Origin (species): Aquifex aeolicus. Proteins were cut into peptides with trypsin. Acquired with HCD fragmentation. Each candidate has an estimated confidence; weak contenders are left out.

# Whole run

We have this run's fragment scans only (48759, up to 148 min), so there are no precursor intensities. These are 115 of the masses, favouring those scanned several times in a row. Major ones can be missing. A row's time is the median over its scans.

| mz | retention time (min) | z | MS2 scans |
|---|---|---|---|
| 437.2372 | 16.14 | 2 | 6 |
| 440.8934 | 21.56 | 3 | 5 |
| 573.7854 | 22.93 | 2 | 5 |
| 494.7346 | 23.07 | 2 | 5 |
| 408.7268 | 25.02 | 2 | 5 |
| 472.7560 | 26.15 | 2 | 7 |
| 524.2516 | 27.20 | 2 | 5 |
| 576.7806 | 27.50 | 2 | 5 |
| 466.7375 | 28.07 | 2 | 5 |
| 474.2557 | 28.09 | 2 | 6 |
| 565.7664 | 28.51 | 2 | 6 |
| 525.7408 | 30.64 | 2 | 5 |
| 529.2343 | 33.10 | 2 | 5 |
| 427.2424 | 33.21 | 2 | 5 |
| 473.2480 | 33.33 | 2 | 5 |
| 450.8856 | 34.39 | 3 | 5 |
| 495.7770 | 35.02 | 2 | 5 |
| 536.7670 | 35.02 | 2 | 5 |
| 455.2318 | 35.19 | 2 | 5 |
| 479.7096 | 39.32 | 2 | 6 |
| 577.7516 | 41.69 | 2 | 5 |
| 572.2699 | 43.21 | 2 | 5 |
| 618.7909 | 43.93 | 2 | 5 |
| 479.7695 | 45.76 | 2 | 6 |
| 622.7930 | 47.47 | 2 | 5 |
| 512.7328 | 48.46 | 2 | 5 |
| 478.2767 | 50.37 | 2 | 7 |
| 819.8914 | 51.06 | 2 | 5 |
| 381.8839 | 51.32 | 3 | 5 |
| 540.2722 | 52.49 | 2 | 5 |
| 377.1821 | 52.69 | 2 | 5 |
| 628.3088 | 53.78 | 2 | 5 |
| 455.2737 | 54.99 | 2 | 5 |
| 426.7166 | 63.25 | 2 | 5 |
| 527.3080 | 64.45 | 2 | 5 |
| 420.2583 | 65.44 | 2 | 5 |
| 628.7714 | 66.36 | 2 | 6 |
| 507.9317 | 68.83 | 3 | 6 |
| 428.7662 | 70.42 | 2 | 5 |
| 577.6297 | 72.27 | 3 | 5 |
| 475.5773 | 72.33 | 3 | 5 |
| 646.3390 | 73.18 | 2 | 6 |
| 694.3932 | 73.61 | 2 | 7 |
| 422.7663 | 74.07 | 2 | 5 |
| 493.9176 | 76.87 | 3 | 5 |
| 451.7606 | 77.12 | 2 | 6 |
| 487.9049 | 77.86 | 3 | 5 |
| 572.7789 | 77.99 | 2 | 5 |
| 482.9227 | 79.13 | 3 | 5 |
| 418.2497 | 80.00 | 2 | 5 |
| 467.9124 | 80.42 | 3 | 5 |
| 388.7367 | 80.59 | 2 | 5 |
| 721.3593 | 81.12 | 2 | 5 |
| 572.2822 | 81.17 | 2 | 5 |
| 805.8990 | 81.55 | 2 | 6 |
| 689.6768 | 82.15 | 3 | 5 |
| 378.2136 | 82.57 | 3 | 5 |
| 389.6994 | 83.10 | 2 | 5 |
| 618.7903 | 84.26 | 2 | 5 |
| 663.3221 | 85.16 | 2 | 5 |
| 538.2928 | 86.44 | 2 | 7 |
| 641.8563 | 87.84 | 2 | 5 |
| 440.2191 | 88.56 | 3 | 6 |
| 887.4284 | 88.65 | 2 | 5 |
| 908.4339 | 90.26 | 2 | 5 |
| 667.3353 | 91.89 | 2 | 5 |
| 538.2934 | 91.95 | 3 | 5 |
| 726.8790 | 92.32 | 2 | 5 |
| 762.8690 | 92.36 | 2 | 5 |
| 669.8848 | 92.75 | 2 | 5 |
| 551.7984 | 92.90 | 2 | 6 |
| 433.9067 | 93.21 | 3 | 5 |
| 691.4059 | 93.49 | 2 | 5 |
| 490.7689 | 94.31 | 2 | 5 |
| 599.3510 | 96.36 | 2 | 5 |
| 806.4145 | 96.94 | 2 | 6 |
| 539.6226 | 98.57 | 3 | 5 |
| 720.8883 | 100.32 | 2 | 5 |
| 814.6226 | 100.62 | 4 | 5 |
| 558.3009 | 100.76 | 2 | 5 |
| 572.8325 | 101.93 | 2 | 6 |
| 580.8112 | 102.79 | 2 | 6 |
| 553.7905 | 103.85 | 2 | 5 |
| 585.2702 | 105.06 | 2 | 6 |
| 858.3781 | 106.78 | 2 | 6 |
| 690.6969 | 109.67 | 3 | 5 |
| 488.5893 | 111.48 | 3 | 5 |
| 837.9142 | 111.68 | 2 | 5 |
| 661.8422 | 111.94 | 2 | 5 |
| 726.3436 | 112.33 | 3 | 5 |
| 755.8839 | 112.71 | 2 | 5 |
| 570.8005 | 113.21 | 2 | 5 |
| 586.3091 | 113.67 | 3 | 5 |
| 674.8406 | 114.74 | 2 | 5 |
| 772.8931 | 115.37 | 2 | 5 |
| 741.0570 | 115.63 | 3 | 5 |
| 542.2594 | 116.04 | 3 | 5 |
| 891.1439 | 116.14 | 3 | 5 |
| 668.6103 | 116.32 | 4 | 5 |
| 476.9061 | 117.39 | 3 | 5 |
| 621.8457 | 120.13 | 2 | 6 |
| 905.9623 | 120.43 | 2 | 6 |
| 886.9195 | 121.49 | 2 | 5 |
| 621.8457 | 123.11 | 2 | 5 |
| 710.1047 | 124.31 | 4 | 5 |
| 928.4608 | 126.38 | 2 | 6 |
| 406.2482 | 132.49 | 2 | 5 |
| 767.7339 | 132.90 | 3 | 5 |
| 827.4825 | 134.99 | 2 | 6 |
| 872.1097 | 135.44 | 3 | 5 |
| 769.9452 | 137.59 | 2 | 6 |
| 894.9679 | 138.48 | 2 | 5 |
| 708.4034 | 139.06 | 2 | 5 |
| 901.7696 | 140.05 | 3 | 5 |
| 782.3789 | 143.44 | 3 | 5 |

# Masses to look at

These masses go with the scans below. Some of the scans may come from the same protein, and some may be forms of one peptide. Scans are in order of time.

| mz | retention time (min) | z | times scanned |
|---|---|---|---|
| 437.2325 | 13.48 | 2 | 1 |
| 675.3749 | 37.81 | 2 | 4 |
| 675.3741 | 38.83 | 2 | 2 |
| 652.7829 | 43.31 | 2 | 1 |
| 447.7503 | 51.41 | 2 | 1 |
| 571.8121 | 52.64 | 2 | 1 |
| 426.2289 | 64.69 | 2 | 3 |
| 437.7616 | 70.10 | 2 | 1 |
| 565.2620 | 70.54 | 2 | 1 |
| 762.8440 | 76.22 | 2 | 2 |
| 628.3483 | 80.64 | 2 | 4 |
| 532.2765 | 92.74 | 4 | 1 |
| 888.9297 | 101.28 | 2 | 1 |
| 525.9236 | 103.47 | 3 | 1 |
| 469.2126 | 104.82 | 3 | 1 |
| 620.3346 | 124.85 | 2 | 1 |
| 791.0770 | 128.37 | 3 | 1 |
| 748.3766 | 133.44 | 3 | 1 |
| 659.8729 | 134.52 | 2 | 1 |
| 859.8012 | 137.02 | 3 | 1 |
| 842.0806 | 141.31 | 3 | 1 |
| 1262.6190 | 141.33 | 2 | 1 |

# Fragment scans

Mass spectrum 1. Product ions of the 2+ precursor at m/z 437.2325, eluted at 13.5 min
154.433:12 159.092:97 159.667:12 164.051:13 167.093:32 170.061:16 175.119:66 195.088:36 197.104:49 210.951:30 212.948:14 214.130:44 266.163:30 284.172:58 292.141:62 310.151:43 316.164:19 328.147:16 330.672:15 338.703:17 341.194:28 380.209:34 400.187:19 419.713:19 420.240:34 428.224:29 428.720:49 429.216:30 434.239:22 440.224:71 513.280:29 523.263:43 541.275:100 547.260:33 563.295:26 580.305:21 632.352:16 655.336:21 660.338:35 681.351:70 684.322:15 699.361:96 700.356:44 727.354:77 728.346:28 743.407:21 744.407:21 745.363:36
What each peak is:
y3	434.239
y5	660.338
y5^2	330.672
b2	214.130
b4	440.224
b5	541.275
b6	727.354
y2-17	316.164
b2-17	197.104
b5-18	523.263
a5	513.280
a6	699.361
prec-18^2	428.224
prec-17^2	428.720
imm. W	159.092
Candidate sequences:
#1 GRPETWK [0.95]

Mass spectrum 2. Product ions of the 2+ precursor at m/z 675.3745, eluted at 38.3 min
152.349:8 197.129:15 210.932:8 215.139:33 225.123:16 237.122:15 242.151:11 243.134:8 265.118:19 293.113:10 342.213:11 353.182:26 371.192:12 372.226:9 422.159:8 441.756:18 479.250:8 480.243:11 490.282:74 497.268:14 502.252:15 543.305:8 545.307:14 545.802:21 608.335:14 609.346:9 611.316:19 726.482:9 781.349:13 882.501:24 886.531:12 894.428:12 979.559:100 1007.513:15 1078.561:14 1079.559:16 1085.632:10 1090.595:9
What each peak is:
y3	372.226
y8	882.501
y8^2	441.756
y9	979.559
y9^2	490.282
b2	243.134
b3	371.192
y10-17	1090.595
y10-18^2	545.307
y10-17^2	545.802
b2-18	225.123
b3-18	353.182
a2	215.139
int(IQ)	242.151
int(PPEGV)	480.243
Candidate sequences:
#1 EIQPPEGVKPQK [0.90]

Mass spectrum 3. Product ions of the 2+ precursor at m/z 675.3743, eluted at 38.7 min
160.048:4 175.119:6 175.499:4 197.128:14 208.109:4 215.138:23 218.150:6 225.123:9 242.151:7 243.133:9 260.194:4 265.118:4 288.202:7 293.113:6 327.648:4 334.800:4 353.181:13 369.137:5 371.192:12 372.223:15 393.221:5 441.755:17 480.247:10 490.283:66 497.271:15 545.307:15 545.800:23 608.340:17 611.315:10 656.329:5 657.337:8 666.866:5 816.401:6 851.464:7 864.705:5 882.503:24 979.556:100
The same precursor as scan 2 and at about the same time. The peaks in common include that scan's b2, b3, y3, y8, y8^2, y9 and y9^2.
What each peak is:
y3	372.223
y8	882.503
y8^2	441.755
y9	979.556
y9^2	490.283
b2	243.133
b3	371.192
y10-18^2	545.307
y10-17^2	545.800
b2-18	225.123
b3-18	353.181
a2	215.138
prec-17^2	666.866
int(IQ)	242.151
int(PPEGV)	480.247
int(PPEGVK)	608.340
Candidate sequences:
#1 EIQPPEGVKPQK [0.90]

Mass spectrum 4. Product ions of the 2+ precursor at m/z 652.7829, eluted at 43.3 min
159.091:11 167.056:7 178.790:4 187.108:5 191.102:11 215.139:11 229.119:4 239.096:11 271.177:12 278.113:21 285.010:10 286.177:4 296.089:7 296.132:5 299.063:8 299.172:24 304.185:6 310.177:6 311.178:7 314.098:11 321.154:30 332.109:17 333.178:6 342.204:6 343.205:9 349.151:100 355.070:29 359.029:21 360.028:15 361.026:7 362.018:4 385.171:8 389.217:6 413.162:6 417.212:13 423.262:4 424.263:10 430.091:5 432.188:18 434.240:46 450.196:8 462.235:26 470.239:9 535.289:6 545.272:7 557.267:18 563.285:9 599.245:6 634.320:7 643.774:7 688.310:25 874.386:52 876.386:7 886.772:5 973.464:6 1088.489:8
What each peak is:
y3	333.178
y4	470.239
y5	557.267
y6	688.310
y7	874.386
y8	973.464
y9	1088.489
b3	332.109
b3-18	314.098
b4-18	413.162
b5-18	599.245
prec-18^2	643.774
imm. W	159.091
Candidate sequences:
#1 ESDVWMSHADK [0.99]

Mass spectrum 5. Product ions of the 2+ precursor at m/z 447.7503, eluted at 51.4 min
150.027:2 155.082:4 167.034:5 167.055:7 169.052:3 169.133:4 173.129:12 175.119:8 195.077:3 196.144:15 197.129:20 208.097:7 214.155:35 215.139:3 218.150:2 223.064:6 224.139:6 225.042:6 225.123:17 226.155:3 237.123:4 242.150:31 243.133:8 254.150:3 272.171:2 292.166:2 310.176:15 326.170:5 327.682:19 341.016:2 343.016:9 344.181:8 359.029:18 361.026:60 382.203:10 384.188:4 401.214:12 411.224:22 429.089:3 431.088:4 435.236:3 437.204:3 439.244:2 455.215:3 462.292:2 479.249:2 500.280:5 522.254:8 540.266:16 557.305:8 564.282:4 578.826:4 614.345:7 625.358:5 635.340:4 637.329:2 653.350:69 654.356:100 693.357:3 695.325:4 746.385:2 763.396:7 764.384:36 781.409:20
What each peak is:
y2	310.176
y3	411.224
y4	540.266
y5	653.350
y6	781.409
b2	242.150
y2-18	292.166
y4-18	522.254
y5-18	635.340
y6-18	763.396
y6-17	764.384
y6-18^2	382.203
b2-18	224.139
b2-17	225.123
a2	214.155
int(IE-28)	215.139
int(IE)	243.133
int(IET-18)	326.170
int(IET)	344.181
Candidate sequences:
#1 LQIETYK [0.99]
Probable second peptide in the scan: QIPGVPER, charge 2, m/z 448.25; its peaks: y1 175.119, y3 401.214, y4 500.280, y5 557.305, y6 654.356

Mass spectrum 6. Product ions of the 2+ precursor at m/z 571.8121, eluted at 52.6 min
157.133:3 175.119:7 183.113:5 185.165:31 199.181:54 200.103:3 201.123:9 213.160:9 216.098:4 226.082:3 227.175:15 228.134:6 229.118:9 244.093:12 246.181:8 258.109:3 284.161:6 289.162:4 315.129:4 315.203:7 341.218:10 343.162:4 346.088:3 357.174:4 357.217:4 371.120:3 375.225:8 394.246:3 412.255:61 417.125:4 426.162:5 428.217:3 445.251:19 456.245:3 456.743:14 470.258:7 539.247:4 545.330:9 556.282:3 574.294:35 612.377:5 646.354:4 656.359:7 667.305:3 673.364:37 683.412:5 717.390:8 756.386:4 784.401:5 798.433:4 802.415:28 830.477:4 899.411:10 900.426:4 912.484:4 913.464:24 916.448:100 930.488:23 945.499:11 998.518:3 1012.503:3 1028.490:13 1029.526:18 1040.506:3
What each peak is:
y1	175.119
y2	289.162
y4	445.251
y5	574.294
y6	673.364
y8	916.448
y9	1029.526
b2	227.175
b3	341.218
b4	470.258
y5-18	556.282
y7-18	784.401
y9-17	1012.503
a2	199.181
int(NE-28)	216.098
int(NE-18)	226.082
int(IN)	228.134
int(NE)	244.093
int(NEV)	343.162
int(INE)	357.174
int(INEV)	456.245
Candidate sequences:
#1 IINEVEGVNR [0.99]
Probable second peptide in the scan: IDDDASIPPAK, charge 2, m/z 571.29; its peaks: b2 229.118, y3 315.203, y4 412.255, y7 683.412, y8 798.433, y9 913.464, y10 1028.490

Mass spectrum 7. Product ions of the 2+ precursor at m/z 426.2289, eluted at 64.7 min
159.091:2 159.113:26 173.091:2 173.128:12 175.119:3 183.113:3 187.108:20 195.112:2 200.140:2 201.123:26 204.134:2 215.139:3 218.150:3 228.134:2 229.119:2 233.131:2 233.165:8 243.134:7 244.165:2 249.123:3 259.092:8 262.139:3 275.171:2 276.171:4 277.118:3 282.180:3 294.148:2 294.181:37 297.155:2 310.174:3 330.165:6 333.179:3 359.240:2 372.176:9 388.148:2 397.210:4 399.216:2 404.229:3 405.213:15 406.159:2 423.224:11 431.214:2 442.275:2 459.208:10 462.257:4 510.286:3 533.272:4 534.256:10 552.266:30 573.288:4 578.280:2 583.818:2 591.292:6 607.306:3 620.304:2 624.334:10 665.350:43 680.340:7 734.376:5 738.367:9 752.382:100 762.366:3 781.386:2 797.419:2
What each peak is:
y2	294.181
y3	423.224
y4	552.266
y5	665.350
y5^2	333.179
y6	752.382
b2	187.108
y2-18	276.171
y3-18	405.213
y4-18	534.256
y6-18	734.376
b3-18	282.180
a2	159.113
int(SI-28)	173.128
int(SI-18)	183.113
int(SI)	201.123
int(IE-28)	215.139
int(IE)	243.134
int(EF-28)	249.123
int(EE)	259.092
int(EF)	277.118
int(SIE)	330.165
int(IEE)	372.176
int(EEF-18)	388.148
int(EEF)	406.159
int(SIEE)	459.208
Candidate sequences:
#1 VSIEEFK [0.99]
Probable second peptide in the scan: ATFEWAK, charge 2, m/z 426.72; its peaks: b2 173.091, y2 218.150, y3 404.229, y4 533.272, y5 680.340, y6 781.386

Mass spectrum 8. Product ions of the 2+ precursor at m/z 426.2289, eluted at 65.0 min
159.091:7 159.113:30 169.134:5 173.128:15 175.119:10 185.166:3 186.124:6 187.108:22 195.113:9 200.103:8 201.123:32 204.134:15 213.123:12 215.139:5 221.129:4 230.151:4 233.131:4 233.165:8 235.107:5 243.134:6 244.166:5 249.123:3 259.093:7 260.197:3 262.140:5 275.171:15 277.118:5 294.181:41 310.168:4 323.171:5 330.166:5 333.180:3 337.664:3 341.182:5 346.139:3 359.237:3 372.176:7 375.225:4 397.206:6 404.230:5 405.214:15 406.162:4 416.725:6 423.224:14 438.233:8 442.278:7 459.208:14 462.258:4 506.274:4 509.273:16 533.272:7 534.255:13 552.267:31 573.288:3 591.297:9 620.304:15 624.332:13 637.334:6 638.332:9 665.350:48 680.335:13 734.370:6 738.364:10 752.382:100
The same precursor as scan 7 and at about the same time. The peaks in common include that scan's b2, y2, y3, y4, y5, y5^2 and y6.
What each peak is:
y2	294.181
y3	423.224
y4	552.267
y5	665.350
y5^2	333.180
y6	752.382
b2	187.108
y3-18	405.214
y4-18	534.255
y6-18	734.370
a2	159.113
int(SI-28)	173.128
int(SI)	201.123
int(IE-28)	215.139
int(IE)	243.134
int(EF-28)	249.123
int(EE)	259.093
int(EF)	277.118
int(SIE)	330.166
int(IEE)	372.176
int(EEF)	406.162
int(SIEE)	459.208
Candidate sequences:
#1 VSIEEFK [0.99]

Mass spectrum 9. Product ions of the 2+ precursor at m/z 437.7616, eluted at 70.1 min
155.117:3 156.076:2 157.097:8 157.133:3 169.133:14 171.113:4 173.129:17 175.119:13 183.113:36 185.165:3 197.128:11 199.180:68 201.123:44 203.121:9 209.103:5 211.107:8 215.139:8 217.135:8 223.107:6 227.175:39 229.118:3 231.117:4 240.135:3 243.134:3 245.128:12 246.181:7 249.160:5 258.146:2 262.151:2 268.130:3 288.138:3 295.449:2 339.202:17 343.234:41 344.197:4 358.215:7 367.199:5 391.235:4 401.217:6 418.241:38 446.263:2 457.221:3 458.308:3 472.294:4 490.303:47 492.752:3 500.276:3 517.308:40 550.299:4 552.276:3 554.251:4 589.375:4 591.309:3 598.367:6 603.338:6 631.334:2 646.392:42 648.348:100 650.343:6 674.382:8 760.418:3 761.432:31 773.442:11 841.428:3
What each peak is:
y1	175.119
y2	262.151
y4	418.241
y5	517.308
y6	648.348
y7	761.432
b2	227.175
b3	358.215
y4-17	401.217
a2	199.180
int(VG)	157.097
int(MV-28)	203.121
int(MV)	231.117
int(MVG)	288.138
int(LMV)	344.197
Candidate sequences:
#1 ILMVGVSR [0.99]

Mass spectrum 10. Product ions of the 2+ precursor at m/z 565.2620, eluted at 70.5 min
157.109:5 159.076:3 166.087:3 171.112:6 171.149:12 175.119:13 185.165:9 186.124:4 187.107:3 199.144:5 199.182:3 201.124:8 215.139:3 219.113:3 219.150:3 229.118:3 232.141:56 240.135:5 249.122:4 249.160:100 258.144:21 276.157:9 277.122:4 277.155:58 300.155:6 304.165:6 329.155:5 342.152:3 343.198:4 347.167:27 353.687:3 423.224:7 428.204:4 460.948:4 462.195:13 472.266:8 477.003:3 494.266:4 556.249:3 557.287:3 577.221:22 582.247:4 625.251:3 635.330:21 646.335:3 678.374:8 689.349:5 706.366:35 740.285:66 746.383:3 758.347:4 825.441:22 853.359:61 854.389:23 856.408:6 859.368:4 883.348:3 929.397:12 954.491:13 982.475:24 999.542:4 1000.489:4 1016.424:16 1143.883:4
What each peak is: none
Candidate sequences: no peptide assigned
Part of the spectrum fits: RFPAYAFEK, charge 2, m/z 564.80; its peaks: y2 276.157, y3 423.224, b4 472.266, b5 635.330, b6 706.366, b8 982.475

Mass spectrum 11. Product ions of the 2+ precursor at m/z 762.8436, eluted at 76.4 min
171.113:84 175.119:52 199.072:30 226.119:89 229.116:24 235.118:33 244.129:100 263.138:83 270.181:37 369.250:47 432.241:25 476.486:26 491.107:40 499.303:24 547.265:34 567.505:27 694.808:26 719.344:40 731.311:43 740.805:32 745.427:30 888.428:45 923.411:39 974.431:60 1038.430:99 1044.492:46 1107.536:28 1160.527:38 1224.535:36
What each peak is:
y1	175.119
y3	432.241
y4	547.265
y6	719.344
y8	923.411
y9	1038.430
y11	1224.535
b2	171.113
y9-64	974.431
Candidate sequences:
#1 AVESVDGM[Oxidation]TADWAR at M+1 [0.99]

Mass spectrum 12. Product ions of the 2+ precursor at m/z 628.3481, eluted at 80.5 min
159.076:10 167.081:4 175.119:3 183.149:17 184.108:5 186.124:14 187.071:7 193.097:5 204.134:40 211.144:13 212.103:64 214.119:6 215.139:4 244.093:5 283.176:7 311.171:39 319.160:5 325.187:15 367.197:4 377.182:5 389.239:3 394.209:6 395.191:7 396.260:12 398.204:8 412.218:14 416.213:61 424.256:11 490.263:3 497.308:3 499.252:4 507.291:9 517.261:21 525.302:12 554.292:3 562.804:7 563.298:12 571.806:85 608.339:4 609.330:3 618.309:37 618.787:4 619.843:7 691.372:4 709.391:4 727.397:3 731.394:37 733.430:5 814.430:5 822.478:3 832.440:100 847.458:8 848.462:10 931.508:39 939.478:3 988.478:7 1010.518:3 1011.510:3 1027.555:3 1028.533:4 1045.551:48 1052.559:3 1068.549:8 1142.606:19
What each peak is:
y2	204.134
y3	319.160
y4	416.213
y5	517.261
y6	618.309
y7	731.394
y8	832.440
y9	931.508
y10	1045.551
y11	1142.606
y11^2	571.806
b2	211.144
b3	325.187
b4	424.256
b5	525.302
b10	1052.559
y2-18	186.124
y4-18	398.204
y5-18	499.252
y8-18	814.430
y10-17	1028.533
y11-18^2	562.804
y11-17^2	563.298
b5-18	507.291
b8-18	822.478
a2	183.149
a4	396.260
a5	497.308
int(PN-28)	184.108
int(PN)	212.103
int(NV)	214.119
int(TL)	215.139
int(PNV)	311.171
int(PNVT)	412.218
Candidate sequences:
#1 IPNVTLTTPDGK [0.99]

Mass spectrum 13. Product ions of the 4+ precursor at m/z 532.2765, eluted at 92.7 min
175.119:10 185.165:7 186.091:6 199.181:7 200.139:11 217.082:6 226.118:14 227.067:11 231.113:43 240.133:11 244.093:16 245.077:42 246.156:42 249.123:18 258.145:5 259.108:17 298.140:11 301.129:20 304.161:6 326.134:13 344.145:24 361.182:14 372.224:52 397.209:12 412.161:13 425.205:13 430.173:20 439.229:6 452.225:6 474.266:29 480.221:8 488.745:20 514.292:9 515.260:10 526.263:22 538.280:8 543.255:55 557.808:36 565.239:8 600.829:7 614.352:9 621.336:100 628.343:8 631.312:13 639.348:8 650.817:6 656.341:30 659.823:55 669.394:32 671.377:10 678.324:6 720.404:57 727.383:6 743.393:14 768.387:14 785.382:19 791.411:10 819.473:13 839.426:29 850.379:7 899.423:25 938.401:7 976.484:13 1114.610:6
What each peak is: none
Candidate sequences: unassigned
Part of the spectrum fits: EDVVFLDAR, charge 2, m/z 532.27; its peaks: y1 175.119, b2 245.077, y2 246.156, b3 344.145, y3 361.182, y4 474.266, y5 621.336, y6 720.404, y7 819.473

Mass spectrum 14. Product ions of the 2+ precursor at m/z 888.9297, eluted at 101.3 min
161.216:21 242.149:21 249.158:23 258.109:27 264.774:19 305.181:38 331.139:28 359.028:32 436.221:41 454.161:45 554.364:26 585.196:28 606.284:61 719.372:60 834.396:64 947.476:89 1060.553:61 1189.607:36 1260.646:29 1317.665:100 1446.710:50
What each peak is:
y6	606.284
y7	719.372
y8	834.396
y9	947.476
y10	1060.553
y11	1189.607
y12	1260.646
y13	1317.665
y14	1446.710
b3	331.139
int(QE)	258.109
Candidate sequences:
#1 MAQEGAEIIDIGGESTR [0.90]

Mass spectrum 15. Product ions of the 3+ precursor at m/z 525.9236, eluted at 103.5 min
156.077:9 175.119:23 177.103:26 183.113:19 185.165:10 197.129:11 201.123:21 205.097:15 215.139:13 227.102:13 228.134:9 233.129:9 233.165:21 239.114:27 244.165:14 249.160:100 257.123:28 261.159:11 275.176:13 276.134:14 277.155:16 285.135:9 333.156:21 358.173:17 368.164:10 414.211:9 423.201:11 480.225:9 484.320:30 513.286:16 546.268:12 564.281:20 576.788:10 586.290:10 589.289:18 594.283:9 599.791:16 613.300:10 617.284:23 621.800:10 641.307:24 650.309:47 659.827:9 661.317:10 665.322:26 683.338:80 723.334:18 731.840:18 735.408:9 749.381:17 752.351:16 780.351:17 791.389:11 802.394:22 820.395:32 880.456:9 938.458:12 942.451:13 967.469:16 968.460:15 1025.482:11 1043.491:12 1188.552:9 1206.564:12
What each peak is:
y2	257.123
y3	358.173
y5	586.290
y6	683.338
y7	820.395
y8	967.469
y10^2	621.800
y11^2	650.309
y12^2	731.840
b2	277.155
y2-18	239.114
y6-18	665.322
y7-18	802.394
y11-18^2	641.307
y12-17^2	723.334
a2	249.160
int(GF-28)	177.103
int(VT-18)	183.113
int(VT)	201.123
int(GF)	205.097
int(PE)	227.102
int(FQ)	276.134
int(FH)	285.135
int(GFQ)	333.156
int(YGF)	368.164
int(FQF)	423.201
int(GFQF)	480.225
int(PEVTH)	564.281
Candidate sequences:
#1 IYGFQFHPEVTHT [0.99]

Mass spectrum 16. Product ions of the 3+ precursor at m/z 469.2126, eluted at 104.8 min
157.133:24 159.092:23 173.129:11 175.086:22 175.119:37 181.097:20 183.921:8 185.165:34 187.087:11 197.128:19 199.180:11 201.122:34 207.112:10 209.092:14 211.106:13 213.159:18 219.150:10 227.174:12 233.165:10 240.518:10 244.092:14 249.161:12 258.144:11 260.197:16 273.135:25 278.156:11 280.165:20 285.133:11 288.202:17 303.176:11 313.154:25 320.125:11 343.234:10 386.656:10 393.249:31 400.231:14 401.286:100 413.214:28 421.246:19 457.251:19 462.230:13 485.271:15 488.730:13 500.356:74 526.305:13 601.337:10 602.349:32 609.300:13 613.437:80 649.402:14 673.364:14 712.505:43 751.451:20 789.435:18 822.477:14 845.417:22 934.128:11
What each peak is:
y3	413.214
y3^2	207.112
y4	526.305
y5	673.364
y7	845.417
y8^2	488.730
y2-18	258.144
a2	273.135
imm. W	159.092
Candidate sequences:
#1 NWEMGDFIHEK [0.90]
Probable second peptide in the scan: EPVLVLIR, charge 2, m/z 469.81; its peaks: y1 175.119, y2 288.202, y3 401.286, y4 500.356, y5 613.437, y6 712.505

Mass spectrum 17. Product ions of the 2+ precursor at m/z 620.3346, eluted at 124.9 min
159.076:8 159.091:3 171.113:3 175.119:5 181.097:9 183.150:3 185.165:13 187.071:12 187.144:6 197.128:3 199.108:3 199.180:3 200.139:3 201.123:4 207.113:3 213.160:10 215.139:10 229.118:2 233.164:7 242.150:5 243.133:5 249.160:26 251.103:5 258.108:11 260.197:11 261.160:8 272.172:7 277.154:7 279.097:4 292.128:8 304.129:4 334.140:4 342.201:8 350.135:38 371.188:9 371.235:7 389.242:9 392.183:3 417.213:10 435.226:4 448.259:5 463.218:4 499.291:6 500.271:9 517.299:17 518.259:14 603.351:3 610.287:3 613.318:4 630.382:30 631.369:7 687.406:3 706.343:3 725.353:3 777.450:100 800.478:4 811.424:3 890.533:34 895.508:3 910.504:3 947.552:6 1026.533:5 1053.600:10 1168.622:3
What each peak is:
y2	260.197
y3	389.242
y4	517.299
y5	630.382
y6	777.450
y7	890.533
y8	1053.600
y9	1168.622
b2	187.071
b3	350.135
b4	463.218
b5	610.287
y4-18	499.291
y4-17	500.271
a2	159.076
a4	435.226
int(EL-28)	215.139
int(IF-28)	233.164
int(IQ)	242.150
int(EL)	243.133
int(YI-28)	249.160
int(DY-28)	251.103
int(QE)	258.108
int(IF)	261.160
int(YI)	277.154
int(DY)	279.097
int(DYI)	392.183
int(FIQE)	518.259
Candidate sequences:
#1 ADYIFIQELK [0.99]

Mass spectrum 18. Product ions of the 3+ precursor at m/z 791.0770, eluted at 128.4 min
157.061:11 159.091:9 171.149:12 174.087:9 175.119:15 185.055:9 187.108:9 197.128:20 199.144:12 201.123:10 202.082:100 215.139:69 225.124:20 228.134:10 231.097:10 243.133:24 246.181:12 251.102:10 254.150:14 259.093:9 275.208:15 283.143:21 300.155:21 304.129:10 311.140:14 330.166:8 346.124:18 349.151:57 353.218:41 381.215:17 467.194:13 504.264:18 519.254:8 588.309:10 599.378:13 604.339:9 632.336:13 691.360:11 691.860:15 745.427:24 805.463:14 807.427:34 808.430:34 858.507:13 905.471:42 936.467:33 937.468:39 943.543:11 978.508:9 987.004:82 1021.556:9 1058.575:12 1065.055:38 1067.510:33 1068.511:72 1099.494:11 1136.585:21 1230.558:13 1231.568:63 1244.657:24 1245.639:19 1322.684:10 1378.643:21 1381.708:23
What each peak is:
y2	275.208
y8	943.543
y9	1058.575
y10	1244.657
y11	1381.708
y11^2	691.360
y15^2	905.471
y16^2	987.004
y18^2	1065.055
b2	243.133
b3	300.155
b2-18	225.124
b4-18	381.215
a2	215.139
int(SEI)	330.166
imm. W	159.091
y11^2 M+1	691.860
Candidate sequences:
#1 ELGVYSEIVHWDTPVEEIKK [0.90]
Probable second peptide in the scan: SNFYMEGFVEEVK, charge 2, m/z 789.86; its peaks: b2 202.082, y2 246.181, b3 349.151, y4 504.264, y7 807.427, y8 936.467, y9 1067.510

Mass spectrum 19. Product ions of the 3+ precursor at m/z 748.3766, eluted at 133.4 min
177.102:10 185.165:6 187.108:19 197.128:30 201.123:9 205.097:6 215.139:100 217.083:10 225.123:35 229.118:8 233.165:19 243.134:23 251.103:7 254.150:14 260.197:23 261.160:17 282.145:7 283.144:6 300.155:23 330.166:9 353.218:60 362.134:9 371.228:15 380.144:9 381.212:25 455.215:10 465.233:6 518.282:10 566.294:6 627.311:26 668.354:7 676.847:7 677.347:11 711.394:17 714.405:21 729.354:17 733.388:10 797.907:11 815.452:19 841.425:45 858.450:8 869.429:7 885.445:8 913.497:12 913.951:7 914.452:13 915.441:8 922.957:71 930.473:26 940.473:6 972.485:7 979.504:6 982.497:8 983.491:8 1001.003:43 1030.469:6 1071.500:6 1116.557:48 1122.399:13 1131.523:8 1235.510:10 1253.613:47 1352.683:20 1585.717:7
Compared with scan 18, this peptide measures about 128.10 Da lighter. Recurring here: that scan's b2 and b3. Shifted by that mass, divided by the ion's charge: that scan's y8 to 815.452 (y7 here), y9 to 930.473 (y8 here), y10 to 1116.557 (y9 here), y11 to 1253.613 (y10 here), y11^2 to 627.311 (y10^2 here).
What each peak is:
y2	260.197
y4	518.282
y6	714.405
y7	815.452
y8	930.473
y9	1116.557
y10	1253.613
y10^2	627.311
y11	1352.683
y11^2	676.847
y12^2	733.388
y13^2	797.907
y14^2	841.425
y15^2	922.957
y16^2	972.485
y17^2	1001.003
b2	243.134
b3	300.155
y3-18	371.228
y15-18^2	913.951
b2-18	225.123
b3-18	282.145
b4-18	381.212
a2	215.139
int(PV)	197.128
int(VE-28)	201.123
int(SE)	217.083
int(VE)	229.118
int(YS)	251.103
int(SEI)	330.166
int(YSE-18)	362.134
int(YSE)	380.144
int(PVEE)	455.215
y11^2 M+1	677.347
y15-18^2 M+1	914.452
Candidate sequences:
#1 ELGVYSEIVHWDTPVEEIK [0.99]

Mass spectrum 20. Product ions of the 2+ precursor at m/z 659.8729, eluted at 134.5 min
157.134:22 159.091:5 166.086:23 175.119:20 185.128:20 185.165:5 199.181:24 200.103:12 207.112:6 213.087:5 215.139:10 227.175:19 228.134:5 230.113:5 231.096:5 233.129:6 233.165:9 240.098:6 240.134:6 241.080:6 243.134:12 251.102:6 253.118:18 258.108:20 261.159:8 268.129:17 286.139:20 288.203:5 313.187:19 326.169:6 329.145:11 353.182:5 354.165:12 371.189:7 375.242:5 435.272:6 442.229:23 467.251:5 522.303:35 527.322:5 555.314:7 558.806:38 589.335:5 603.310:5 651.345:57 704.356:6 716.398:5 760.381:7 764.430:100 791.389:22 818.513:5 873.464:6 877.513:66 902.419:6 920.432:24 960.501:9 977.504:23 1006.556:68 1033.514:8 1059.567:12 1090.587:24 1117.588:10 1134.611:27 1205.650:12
What each peak is:
y1	175.119
y2	288.203
y3	435.272
y4	522.303
y5	651.345
y6	764.430
y7	877.513
y8	1006.556
y9	1134.611
y10	1205.650
b2	185.128
b3	313.187
b4	442.229
b5	555.314
y9-17	1117.588
y9-18^2	558.806
a2	157.134
a5	527.322
int(IL-28)	199.181
int(AQ)	200.103
int(EI-28)	215.139
int(IL)	227.175
int(QE-28)	230.113
int(QE-18)	240.098
int(EI)	243.134
int(QE)	258.108
int(AQE)	329.145
int(QEI-18)	353.182
int(QEI)	371.189
Candidate sequences:
#1 LAQEILESFIR [0.99]
Probable second peptide in the scan: FIVSLEDDLLR, charge 2, m/z 660.36; its peaks: b2 261.159, y6 760.381, y7 873.464, y8 960.501, y9 1059.567

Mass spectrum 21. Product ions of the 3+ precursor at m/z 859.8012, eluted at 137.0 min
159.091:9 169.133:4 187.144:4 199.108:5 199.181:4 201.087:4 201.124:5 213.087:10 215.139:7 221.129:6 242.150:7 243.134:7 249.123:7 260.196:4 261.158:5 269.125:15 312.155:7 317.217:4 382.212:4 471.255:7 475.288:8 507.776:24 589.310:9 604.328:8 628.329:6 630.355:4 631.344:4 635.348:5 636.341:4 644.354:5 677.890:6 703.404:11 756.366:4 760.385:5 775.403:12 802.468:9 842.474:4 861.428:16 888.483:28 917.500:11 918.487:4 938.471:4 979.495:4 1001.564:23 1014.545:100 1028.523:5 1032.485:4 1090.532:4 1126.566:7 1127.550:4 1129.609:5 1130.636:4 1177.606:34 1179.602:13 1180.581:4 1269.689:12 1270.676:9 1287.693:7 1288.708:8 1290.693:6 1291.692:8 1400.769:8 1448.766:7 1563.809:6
What each peak is:
y2	260.196
y3	317.217
y5	475.288
y6	604.328
y7	703.404
y8	802.468
y9	917.500
y10	1014.545
y10^2	507.776
y11	1177.606
y11^2	589.310
y12	1290.693
y14	1448.766
b6	628.329
b7	775.403
b8	888.483
b9	1001.564
b10	1129.609
b12	1287.693
b12^2	644.354
b13	1400.769
b12-18	1269.689
b12-17	1270.676
b12-18^2	635.348
int(TL-28)	187.144
int(AE)	201.087
int(PD)	213.087
int(TL)	215.139
int(LQ)	242.150
int(IE)	243.134
int(FL)	261.158
int(PDV)	312.155
y12 M+1	1291.692
Candidate sequences:
#1 KIEGAEFLLQGTLYPDVVESAGIK [0.99]

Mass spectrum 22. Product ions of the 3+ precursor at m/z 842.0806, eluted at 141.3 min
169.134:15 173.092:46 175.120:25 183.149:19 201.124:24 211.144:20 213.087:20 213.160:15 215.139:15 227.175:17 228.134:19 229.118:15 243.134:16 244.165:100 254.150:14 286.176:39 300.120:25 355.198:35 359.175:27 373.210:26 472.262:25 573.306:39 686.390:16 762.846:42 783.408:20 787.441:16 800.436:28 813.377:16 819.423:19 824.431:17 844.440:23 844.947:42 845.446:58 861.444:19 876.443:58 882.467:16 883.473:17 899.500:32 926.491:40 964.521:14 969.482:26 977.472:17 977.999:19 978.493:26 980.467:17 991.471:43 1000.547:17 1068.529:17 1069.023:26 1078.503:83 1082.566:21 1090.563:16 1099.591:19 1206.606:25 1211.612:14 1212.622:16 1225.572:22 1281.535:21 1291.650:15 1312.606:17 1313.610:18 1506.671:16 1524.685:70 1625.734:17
What each peak is:
y2	244.165
y3	373.210
y7	819.423
y8	876.443
y9	991.471
y10	1078.503
y11	1225.572
y12	1312.606
y14	1524.685
y14^2	762.846
y15	1625.734
y15^2	813.377
b2	173.092
b3	286.176
b6	573.306
b7	686.390
b8	800.436
b9	899.500
b10	1000.547
b12	1212.622
y3-18	355.198
y14-18	1506.671
b8-17	783.408
b9-17	882.467
int(VT)	201.124
int(PD)	213.087
int(VL)	213.160
int(LE-28)	215.139
int(LN)	228.134
int(LE)	243.134
int(PDS)	300.120
b9-17 M+1	883.473
y12 M+1	1313.610
Candidate sequences:
#1 TAIMGVLNVTPDSFSDGGEFLEPK [0.99]

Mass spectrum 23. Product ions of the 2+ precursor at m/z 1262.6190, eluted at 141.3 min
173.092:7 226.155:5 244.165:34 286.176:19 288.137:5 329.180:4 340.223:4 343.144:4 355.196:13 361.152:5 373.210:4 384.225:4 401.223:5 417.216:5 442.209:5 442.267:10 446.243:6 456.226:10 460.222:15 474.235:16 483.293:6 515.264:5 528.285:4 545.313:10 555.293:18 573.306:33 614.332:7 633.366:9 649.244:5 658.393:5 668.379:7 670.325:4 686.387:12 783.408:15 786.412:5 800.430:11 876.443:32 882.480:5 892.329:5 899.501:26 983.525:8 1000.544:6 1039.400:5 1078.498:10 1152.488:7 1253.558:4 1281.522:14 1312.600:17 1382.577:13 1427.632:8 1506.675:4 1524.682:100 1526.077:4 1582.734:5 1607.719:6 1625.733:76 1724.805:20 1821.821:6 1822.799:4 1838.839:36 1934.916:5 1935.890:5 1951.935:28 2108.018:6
Same neutral mass as scan 22, at another charge and at about the same time. The peaks in common include scan 22's b10, y2, y3, y8, y10, y12, y14 and y15.
What each peak is:
y2	244.165
y3	373.210
y5	633.366
y8	876.443
y10	1078.498
y12	1312.600
y13	1427.632
y14	1524.682
y15	1625.733
y16	1724.805
y17	1838.839
y18	1951.935
y20	2108.018
b2	173.092
b3	286.176
b4	417.216
b5	474.235
b6	573.306
b7	686.387
b8	800.430
b9	899.501
b10	1000.544
y2-18	226.155
y3-18	355.196
y14-18	1506.675
y15-18	1607.719
y17-17	1821.821
y18-17	1934.916
b5-18	456.226
b6-18	555.293
b7-18	668.379
b8-17	783.408
b9-17	882.480
b10-17	983.525
a5	446.243
a6	545.313
a7	658.393
int(MGV)	288.137
int(GVLN)	384.225
int(IMGV)	401.223
int(PDSFSD)	649.244
Candidate sequences:
#1 TAIMGVLNVTPDSFSDGGEFLEPK [0.99]

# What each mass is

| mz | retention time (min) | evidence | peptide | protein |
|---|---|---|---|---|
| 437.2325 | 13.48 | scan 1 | GRPETWK | folP |
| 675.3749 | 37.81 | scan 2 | EIQPPEGVKPQK | accB |
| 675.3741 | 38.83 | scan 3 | EIQPPEGVKPQK | accB |
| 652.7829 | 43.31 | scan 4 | ESDVWMSHADK | guaA |
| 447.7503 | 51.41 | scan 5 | LQIETYK | accB |
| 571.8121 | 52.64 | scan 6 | IINEVEGVNR | guaA |
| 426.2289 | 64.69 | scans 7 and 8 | VSIEEFK | tlpA |
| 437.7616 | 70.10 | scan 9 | ILMVGVSR | folP |
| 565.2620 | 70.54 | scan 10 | no label | - |
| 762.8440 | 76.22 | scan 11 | AVESVDGM[Oxidation]TADWAR at M+1 | guaA |
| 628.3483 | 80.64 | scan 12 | IPNVTLTTPDGK | tlpA |
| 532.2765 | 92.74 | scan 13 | no label | - |
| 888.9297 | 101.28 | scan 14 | MAQEGAEIIDIGGESTR | folP |
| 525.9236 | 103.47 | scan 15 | IYGFQFHPEVTHT | guaA |
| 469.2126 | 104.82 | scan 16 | NWEMGDFIHEK | guaA |
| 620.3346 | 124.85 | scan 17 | ADYIFIQELK | guaA |
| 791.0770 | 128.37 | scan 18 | ELGVYSEIVHWDTPVEEIKK | guaA |
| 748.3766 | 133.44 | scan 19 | ELGVYSEIVHWDTPVEEIK | guaA |
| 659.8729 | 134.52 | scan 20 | LAQEILESFIR | folP |
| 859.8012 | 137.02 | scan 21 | KIEGAEFLLQGTLYPDVVESAGIK | guaA |
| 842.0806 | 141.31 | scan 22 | TAIMGVLNVTPDSFSDGGEFLEPK | folP |
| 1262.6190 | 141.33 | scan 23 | TAIMGVLNVTPDSFSDGGEFLEPK | folP |

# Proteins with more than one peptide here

- Scans 1, 9, 14, 20, 22 and 23: 5 peptides of Dihydropteroate synthase (folP, O67448). These scans cover residues 95-105, 126-149, 158-174, 256-262 and 328-335 of its 399 residues.
- Scans 2, 3 and 5: 2 peptides of Biotin carboxyl carrier protein of acetyl-CoA carboxylase (accB, O67375). These scans cover residues 31-49 of its 154 residues.
- Scans 4, 6, 11, 15, 16, 17, 18, 19 and 21: 9 peptides of GMP synthase [glutamine-hydrolyzing] (guaA, O66601). These scans cover residues 25-44, 124-134, 163-175, 195-205, 312-335, 412-421, 459-472 and 485-494 of its 510 residues.
- Scans 7, 8 and 12: 2 peptides of Thiol disulfide interchange protein (tlpA, O66542). These scans cover residues 40-51 and 53-59 of its 146 residues.